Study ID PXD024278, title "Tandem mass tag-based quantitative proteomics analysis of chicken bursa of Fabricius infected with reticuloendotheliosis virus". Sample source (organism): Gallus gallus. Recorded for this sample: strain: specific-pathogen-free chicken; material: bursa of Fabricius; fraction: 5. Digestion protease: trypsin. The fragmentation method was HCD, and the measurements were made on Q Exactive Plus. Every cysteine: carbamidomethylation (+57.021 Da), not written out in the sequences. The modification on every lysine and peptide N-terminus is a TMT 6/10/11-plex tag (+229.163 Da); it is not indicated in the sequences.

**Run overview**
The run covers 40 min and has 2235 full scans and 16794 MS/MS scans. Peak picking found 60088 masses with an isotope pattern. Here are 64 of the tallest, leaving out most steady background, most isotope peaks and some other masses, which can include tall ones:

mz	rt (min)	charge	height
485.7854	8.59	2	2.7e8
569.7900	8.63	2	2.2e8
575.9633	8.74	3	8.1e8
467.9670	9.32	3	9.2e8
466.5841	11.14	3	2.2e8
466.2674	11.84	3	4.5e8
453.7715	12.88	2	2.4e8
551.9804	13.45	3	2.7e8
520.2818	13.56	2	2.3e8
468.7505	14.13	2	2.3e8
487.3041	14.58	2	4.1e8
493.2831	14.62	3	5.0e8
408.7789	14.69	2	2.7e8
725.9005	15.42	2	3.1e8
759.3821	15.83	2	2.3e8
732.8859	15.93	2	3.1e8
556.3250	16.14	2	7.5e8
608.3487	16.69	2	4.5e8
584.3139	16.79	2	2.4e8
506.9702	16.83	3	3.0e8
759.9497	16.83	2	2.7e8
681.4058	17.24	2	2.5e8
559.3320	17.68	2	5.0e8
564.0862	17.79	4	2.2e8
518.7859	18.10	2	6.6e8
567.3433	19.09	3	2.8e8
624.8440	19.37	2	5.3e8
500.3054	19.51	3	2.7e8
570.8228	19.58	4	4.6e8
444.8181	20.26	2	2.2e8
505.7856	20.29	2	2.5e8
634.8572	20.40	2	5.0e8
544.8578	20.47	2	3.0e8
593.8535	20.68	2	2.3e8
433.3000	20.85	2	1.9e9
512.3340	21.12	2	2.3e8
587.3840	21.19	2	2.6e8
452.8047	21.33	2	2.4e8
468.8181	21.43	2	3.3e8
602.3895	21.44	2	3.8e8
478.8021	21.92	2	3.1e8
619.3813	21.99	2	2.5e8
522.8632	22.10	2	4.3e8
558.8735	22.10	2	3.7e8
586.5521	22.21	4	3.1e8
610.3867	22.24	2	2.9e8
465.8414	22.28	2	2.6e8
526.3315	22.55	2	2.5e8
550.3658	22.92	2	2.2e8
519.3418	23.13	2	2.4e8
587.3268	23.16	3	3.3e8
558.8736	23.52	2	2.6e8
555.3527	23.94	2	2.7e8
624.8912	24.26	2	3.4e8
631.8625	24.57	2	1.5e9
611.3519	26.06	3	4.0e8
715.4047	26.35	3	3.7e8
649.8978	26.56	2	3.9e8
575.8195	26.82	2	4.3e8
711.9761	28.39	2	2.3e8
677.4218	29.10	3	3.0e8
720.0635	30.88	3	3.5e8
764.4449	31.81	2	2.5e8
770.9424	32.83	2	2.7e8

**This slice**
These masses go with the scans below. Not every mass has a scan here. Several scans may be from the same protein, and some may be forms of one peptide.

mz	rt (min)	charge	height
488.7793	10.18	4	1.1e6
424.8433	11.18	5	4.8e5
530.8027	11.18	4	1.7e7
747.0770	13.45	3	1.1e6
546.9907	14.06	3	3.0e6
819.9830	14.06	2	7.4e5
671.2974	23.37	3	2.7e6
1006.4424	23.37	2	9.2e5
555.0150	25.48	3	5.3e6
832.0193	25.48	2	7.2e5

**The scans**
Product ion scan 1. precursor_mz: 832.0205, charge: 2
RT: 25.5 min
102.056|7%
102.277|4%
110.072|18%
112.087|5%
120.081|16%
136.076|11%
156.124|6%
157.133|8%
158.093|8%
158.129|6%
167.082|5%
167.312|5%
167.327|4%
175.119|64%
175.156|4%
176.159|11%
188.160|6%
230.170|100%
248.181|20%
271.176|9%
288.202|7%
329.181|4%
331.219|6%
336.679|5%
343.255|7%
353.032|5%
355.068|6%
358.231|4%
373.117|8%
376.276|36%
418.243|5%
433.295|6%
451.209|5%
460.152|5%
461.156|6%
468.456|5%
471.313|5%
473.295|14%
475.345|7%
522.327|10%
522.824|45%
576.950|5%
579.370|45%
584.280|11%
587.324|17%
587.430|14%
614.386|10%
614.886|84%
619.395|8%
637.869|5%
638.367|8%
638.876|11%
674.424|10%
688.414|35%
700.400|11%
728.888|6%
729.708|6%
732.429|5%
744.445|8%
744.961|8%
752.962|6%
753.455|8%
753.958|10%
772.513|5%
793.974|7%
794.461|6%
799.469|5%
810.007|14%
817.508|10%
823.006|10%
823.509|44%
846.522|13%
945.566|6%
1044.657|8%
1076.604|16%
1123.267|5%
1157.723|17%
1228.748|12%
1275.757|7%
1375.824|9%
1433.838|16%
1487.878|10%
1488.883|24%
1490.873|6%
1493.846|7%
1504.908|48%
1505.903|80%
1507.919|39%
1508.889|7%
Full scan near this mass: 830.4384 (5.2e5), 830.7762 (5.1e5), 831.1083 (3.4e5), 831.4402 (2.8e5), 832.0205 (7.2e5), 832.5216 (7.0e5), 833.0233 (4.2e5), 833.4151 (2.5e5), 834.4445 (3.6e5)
Matches:
1. KTEQVIAFLR (confidence 99%)
Source protein: Protein phosphatase 6 regulatory subunit 2 (PPP6R2, A0A8V0XL34)
Interpreted peaks:
102.056,immonium E
112.087,immonium R-NH3
120.081,immonium F
158.093,y1-NH3
175.119,y1
230.170,tag ion
271.176,y2-NH3
288.202,y2
418.243,y3-NH3
522.824,b5(2+)
579.370,b6(2+)
587.430,b1
614.886,b7(2+)
619.395,y5
688.414,b8(2+)
744.961,b9(2+)
817.508,b3
823.006,p-H2O(2+)
823.509,p-NH3(2+)
846.522,y7
945.566,b4
1044.657,b5
1076.604,y9
1157.723,b6
1228.748,b7
1375.824,b8

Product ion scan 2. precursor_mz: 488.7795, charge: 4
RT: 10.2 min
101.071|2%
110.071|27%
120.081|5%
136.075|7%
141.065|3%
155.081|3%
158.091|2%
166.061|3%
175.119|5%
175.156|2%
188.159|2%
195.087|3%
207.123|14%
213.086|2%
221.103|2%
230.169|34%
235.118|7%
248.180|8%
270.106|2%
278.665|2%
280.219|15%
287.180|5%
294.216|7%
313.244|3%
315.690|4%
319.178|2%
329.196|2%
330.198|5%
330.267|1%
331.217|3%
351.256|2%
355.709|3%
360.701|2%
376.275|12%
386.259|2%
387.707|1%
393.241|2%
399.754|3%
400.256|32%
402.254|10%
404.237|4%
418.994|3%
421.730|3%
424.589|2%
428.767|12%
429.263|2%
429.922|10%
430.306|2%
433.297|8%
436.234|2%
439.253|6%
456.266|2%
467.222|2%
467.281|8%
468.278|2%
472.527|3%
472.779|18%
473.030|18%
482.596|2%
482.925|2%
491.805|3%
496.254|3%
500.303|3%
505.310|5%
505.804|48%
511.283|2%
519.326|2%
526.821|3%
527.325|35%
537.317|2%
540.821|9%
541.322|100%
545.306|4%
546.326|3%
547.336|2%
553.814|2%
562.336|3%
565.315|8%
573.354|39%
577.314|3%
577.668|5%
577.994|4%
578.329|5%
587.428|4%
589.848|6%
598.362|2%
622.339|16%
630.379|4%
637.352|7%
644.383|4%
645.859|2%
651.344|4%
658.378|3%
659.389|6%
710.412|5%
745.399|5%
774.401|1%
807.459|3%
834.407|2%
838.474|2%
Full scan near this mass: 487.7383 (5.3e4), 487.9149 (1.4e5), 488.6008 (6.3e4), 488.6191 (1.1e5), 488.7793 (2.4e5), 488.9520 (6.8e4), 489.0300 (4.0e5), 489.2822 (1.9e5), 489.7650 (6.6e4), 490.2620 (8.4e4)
Matches:
1. KPDGPGAPHM[Oxidation]GGK (confidence 99%)
Source protein: RNA-binding protein FUS (Q6J4Y8)
Interpreted peaks:
110.071,immonium H
230.169,tag ion
270.106,internal PDG
287.180,y4-CH4SO(2+)
294.216,b1(2+)
319.178,y4(2+)
355.709,y5-CH4SO(2+)
376.275,y1
387.707,y5(2+)
400.256,b3(2+)
404.237,y6-CH4SO(2+)
428.767,b4(2+)
433.297,y2
436.234,y6(2+)
439.253,b9(3+)
472.779,p-CH4SO(4+)
473.030,p-CH4SO(4+) isotope
505.804,b6(2+)
541.322,b7(2+)
573.354,y4-CH4SO
587.428,b1
589.848,b8(2+)
637.352,y4
658.378,b9(2+)
710.412,y5-CH4SO
807.459,y6-CH4SO

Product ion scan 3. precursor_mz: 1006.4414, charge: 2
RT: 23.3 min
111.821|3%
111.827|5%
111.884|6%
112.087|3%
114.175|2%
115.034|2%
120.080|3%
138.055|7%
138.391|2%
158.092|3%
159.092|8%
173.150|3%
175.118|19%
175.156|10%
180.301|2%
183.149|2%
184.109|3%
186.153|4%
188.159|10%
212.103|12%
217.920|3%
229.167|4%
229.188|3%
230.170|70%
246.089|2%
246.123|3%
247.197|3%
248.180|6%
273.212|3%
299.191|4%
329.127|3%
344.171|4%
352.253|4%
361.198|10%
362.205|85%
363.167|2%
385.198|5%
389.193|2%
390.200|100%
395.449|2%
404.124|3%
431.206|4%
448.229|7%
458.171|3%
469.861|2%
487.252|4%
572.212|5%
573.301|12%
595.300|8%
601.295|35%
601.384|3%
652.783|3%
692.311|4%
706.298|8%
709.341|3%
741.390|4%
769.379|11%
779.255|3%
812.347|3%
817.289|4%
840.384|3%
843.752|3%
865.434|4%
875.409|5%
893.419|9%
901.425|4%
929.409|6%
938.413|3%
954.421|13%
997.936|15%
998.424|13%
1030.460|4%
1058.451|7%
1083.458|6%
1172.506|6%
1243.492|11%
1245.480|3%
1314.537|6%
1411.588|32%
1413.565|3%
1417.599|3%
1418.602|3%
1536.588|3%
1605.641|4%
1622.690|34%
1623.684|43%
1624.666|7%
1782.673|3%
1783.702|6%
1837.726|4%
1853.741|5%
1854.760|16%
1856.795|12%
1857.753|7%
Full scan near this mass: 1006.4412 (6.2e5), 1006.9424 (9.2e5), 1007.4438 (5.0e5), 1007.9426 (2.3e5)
Matches:
1. CPNPACENMNFSWR (confidence 99%)
Source protein: RNA-binding protein FUS (Q6J4Y8)
Interpreted peaks:
112.087,immonium R-NH3
120.080,immonium F
158.092,y1-NH3
159.092,immonium W
175.118,y1
184.109,internal PN-CO
212.103,internal PN
230.170,tag ion
246.089,internal NM
329.127,internal PAC
344.171,y2-NH3
361.198,y2
362.205,a1
390.200,b1
404.124,internal CEN
431.206,y3-NH3
448.229,y3
458.171,internal PACE
487.252,b2
572.212,internal PACEN
573.301,a3
595.300,y4
601.295,b3
692.311,y5-NH3
706.298,y11(2+)
709.341,y5
741.390,a5
769.379,b5
840.384,y6
901.425,a6
929.409,b6
954.421,y7
997.936,p-NH3(2+)
1030.460,a7
1058.451,b7
1083.458,y8
1172.506,b8
1243.492,y9
1314.537,y10
1411.588,y11
1417.599,b10
1418.602,b10 isotope
1605.641,y13-NH3
1622.690,y13
1623.684,y13 isotope

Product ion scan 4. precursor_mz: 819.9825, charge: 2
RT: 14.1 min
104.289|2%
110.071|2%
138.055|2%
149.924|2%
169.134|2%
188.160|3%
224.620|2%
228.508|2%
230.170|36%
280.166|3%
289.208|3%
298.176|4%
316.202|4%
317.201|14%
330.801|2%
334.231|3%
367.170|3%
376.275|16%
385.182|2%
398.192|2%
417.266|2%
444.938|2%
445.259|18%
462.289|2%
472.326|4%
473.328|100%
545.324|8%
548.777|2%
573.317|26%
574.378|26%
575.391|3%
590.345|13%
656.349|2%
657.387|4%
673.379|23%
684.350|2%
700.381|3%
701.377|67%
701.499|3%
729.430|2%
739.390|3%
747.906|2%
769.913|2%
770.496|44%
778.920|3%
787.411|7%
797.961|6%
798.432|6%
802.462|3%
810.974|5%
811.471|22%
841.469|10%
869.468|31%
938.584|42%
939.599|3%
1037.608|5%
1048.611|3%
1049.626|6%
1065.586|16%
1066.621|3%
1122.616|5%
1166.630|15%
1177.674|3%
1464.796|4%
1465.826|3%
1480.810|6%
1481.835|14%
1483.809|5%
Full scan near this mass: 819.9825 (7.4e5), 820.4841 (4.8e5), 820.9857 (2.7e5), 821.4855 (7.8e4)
Matches:
1. SQQQPAPVTPK (confidence 99%)
Source protein: Histone acetyltransferase (KAT7, A0A1D6UPT7)
Interpreted peaks:
230.170,tag ion
280.166,internal PVT-H2O
289.208,a1
298.176,internal PVT
317.201,b1
376.275,y1
385.182,internal QQQ
417.266,a2
445.259,b2
473.328,y2
545.324,a3
573.317,b3
574.378,y3
673.379,a4
684.350,b4-NH3
701.377,b4
770.496,y5
798.432,b5
810.974,p-H2O(2+)
811.471,p-NH3(2+)
841.469,a6
869.468,b6
938.584,y7
1049.626,y8-NH3
1065.586,b8
1166.630,b9
1177.674,y9-NH3

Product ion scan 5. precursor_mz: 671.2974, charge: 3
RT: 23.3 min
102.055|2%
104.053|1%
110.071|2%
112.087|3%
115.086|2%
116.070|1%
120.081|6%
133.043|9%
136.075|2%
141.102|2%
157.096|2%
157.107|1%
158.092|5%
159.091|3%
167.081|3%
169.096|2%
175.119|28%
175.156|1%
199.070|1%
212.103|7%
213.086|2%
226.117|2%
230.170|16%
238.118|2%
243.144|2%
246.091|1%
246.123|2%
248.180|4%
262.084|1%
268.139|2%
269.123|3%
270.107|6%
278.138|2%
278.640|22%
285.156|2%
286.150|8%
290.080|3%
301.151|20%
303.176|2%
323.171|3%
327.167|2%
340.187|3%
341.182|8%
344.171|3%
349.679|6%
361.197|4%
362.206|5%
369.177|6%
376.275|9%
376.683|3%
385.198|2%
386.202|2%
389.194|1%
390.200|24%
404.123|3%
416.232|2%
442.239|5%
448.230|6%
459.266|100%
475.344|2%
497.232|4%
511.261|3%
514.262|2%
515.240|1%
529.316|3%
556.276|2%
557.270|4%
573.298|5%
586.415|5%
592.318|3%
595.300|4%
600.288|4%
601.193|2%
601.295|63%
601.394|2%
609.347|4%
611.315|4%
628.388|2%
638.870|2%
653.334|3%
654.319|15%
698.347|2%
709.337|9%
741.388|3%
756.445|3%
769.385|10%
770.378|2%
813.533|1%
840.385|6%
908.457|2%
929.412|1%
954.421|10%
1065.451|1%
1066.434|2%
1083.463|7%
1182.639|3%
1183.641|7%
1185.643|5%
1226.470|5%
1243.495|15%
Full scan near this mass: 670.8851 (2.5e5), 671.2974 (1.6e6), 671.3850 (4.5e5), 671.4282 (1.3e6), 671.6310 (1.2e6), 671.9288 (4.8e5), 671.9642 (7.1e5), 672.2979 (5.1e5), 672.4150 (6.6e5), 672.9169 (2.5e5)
The same neutral mass as scan 3, in a different charge state and at about the same time. Recurring here: scan 3's y2, y3, y4, y5, y6, y7, y8 and y9.
Matches:
1. CPNPACENMNFSWR (confidence 99%)
Source protein: RNA-binding protein FUS (Q6J4Y8)
Interpreted peaks:
102.055,immonium E
104.053,immonium M
112.087,immonium R-NH3
120.081,immonium F
133.043,immonium C(cam)
141.102,internal PA-CO
157.107,y1-H2O
158.092,y1-NH3
159.091,immonium W
169.096,internal PA
175.119,y1
212.103,internal PN
230.170,tag ion
246.091,internal NM
262.084,internal CE-CO
290.080,internal CE
344.171,y2-NH3
361.197,y2
362.206,a1
390.200,b1
404.123,internal CEN
448.230,y3
573.298,a3
595.300,y4
601.295,b3
698.347,b4
709.337,y5
741.388,a5
769.385,b5
840.385,y6
929.412,b6
954.421,y7
1065.451,y8-H2O
1066.434,y8-NH3
1083.463,y8
1226.470,y9-NH3
1243.495,y9
Probably mixed in: DALVQPLK, 2+, precursor 671.43. Ions: y1 376.275, b2 416.232, b3 529.316, y3 586.415, b4 628.388, b5 756.445, y5 813.533

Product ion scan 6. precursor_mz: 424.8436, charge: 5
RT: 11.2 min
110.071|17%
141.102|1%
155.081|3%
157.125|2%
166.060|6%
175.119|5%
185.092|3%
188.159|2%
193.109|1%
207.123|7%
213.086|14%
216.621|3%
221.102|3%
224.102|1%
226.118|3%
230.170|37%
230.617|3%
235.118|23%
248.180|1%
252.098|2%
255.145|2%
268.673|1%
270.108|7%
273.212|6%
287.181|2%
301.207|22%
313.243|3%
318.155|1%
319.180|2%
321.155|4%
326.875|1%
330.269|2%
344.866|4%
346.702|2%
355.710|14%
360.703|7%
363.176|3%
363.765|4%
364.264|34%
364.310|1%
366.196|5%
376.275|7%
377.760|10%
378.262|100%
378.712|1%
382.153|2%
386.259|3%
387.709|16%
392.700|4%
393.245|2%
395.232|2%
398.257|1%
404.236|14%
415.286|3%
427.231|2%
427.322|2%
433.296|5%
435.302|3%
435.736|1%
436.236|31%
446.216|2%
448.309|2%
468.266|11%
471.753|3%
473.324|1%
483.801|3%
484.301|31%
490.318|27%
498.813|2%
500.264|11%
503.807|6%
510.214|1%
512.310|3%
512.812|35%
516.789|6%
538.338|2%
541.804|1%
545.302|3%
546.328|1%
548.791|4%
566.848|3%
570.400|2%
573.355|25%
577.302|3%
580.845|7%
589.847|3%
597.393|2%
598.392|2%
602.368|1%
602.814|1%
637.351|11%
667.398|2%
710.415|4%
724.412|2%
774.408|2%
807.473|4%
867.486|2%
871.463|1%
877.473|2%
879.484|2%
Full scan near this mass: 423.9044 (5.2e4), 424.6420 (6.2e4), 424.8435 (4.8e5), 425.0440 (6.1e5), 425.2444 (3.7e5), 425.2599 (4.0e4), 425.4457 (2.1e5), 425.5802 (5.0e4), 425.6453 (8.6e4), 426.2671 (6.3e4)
Against scan 2, the neutral mass is about 168.09 Da heavier. Shared peaks include that scan's y1, y2, y4, y4(2+), y5(2+) and y6(2+). Moved by the same mass, divided by the ion's charge: scan 2's b1(2+) to 378.262 (b3(2+) here), b3(2+) to 484.301 (b5(2+) here), b4(2+) to 512.812 (b6(2+) here), b6(2+) to 589.847 (b8(2+) here).
Matches:
1. APKPDGPGAPHM[Oxidation]GGK (confidence 99%)
Source protein: RNA-binding protein FUS (Q6J4Y8)
Interpreted peaks:
110.071,immonium H
155.081,internal GP
185.092,internal PD-CO
207.123,internal PH-CO
213.086,internal PD
226.118,internal PGA
230.170,tag ion
235.118,internal PH
270.108,internal PDG
273.212,a1
287.181,y4-CH4SO(2+)
301.207,b1
319.180,y4(2+)
355.710,y5-CH4SO(2+)
363.176,internal GAPH
366.196,y9(3+)
376.275,y1
378.262,b3(2+)
382.153,internal PHM[Oxidation]
387.709,y5(2+)
398.257,b2
404.236,y6-CH4SO(2+)
415.286,y2-H2O
433.296,y2
436.236,y6(2+)
468.266,y8-CH4SO(2+)
471.753,y7(2+)
484.301,b5(2+)
490.318,y3
500.264,y8(2+)
503.807,b6-H2O(2+)
512.812,b6(2+)
516.789,y9-CH4SO(2+)
545.302,y10-CH4SO(2+)
548.791,y9(2+)
573.355,y4-CH4SO
577.302,y10(2+)
580.845,b8-H2O(2+)
589.847,b8(2+)
637.351,y4
667.398,internal PKPD
710.415,y5-CH4SO
724.412,internal PKPDG
774.408,y5
871.463,y6

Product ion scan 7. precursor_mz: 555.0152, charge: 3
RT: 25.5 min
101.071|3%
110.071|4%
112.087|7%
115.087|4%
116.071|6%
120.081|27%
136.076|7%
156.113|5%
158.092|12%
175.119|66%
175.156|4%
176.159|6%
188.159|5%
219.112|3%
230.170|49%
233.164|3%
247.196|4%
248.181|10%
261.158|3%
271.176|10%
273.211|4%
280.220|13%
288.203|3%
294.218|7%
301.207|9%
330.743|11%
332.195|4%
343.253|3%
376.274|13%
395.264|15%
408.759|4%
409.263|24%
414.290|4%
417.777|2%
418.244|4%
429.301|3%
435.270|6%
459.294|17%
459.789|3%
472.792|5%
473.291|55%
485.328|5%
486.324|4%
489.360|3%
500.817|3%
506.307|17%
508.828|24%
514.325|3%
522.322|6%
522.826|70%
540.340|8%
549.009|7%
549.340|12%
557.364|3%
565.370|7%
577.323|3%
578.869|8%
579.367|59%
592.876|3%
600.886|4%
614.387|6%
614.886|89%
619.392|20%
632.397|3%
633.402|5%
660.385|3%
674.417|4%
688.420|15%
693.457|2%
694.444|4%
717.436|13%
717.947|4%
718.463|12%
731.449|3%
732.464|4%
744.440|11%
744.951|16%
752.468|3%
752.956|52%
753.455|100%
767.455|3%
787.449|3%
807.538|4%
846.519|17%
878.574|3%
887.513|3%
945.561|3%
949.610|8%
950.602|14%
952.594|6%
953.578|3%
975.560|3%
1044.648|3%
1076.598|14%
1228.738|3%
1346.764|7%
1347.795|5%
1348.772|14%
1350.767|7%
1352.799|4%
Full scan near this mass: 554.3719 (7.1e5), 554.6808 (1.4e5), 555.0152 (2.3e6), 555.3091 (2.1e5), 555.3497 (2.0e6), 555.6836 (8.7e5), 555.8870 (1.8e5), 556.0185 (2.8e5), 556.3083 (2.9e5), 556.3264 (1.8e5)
Same neutral mass as scan 1, at another charge and at about the same time. Recurring here: scan 1's b6(2+), b7(2+), b8(2+), y1, y2, y5, y7 and y9.
Matches:
1. KTEQVIAFLR (confidence 99%)
Source protein: Protein phosphatase 6 regulatory subunit 2 (PPP6R2, A0A8V0XL34)
Interpreted peaks:
101.071,immonium Q
112.087,immonium R-NH3
120.081,immonium F
158.092,y1-NH3
175.119,y1
219.112,internal AF
230.170,tag ion
233.164,internal FL-CO
261.158,internal FL
271.176,y2-NH3
288.203,y2
294.218,b1(2+)
332.195,internal IAF
409.263,b3(2+)
418.244,y3-NH3
435.270,y3
473.291,b4(2+)
506.307,y4
522.826,b5(2+)
549.009,p-H2O(3+)
549.340,p-NH3(3+)
579.367,b6(2+)
614.886,b7(2+)
619.392,y5
688.420,b8(2+)
718.463,y6
846.519,y7
975.560,y8
1044.648,b5
1076.598,y9

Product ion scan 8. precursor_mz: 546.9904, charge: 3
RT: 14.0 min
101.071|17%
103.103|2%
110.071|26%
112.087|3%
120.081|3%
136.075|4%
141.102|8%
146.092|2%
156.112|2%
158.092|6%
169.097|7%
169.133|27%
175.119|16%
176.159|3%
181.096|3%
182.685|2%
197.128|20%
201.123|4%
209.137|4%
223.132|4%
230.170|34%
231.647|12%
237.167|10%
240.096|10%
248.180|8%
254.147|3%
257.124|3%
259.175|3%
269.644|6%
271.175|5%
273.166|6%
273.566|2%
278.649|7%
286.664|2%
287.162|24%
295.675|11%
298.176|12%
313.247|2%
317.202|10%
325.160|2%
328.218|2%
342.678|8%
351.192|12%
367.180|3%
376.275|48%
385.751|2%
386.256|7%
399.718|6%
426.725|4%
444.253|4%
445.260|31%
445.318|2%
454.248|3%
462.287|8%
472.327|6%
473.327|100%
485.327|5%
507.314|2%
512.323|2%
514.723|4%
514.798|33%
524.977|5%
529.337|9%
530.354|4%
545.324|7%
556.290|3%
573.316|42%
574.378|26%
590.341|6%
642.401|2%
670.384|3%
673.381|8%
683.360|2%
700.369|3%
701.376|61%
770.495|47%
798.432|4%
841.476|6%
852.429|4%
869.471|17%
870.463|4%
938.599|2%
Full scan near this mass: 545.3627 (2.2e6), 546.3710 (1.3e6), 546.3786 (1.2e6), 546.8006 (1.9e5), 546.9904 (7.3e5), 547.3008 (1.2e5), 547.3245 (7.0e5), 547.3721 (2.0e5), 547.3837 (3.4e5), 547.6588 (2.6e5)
Same neutral mass as scan 4, in a different charge state and at about the same time. Shared peaks include scan 4's b3, b4, b5, b6, y1, y2, y3 and y5.
Matches:
1. SQQQPAPVTPK (confidence 99%)
Source protein: Histone acetyltransferase (KAT7, A0A1D6UPT7)
Interpreted peaks:
101.071,immonium Q
141.102,internal PA-CO
169.097,internal PA
169.133,internal PV-CO
197.128,internal PV
201.123,internal VT
230.170,tag ion
237.167,y2(2+)
257.124,internal QQ
298.176,internal PVT
317.202,b1
328.218,y4-H2O(2+)
376.275,y1
385.751,y5(2+)
445.260,b2
473.327,y2
545.324,a3
556.290,b3-NH3
573.316,b3
574.378,y3
673.381,a4
683.360,b4-H2O
701.376,b4
770.495,y5
798.432,b5
841.476,a6
869.471,b6

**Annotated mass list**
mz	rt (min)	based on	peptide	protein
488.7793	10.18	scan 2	KPDGPGAPHM[Oxidation]GGK	RNA-binding protein FUS (Q6J4Y8)
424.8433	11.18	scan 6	APKPDGPGAPHM[Oxidation]GGK	RNA-binding protein FUS (Q6J4Y8)
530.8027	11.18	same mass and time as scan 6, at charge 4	APKPDGPGAPHM[Oxidation]GGK	RNA-binding protein FUS (Q6J4Y8)
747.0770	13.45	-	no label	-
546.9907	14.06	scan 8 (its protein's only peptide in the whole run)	SQQQPAPVTPK	KAT7 (rests on one peptide)
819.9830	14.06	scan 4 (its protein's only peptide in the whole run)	SQQQPAPVTPK	KAT7 (rests on one peptide)
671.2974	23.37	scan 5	CPNPACENMNFSWR	RNA-binding protein FUS (Q6J4Y8)
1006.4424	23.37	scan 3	CPNPACENMNFSWR	RNA-binding protein FUS (Q6J4Y8)
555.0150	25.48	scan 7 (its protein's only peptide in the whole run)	KTEQVIAFLR	PPP6R2 (rests on one peptide)
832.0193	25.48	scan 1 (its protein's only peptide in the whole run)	KTEQVIAFLR	PPP6R2 (rests on one peptide)

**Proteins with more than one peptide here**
- Scans 2, 3, 5 and 6: 3 peptides of RNA-binding protein FUS (Q6J4Y8). These scans cover residues 394-407 and 415-429 of its 504 residues.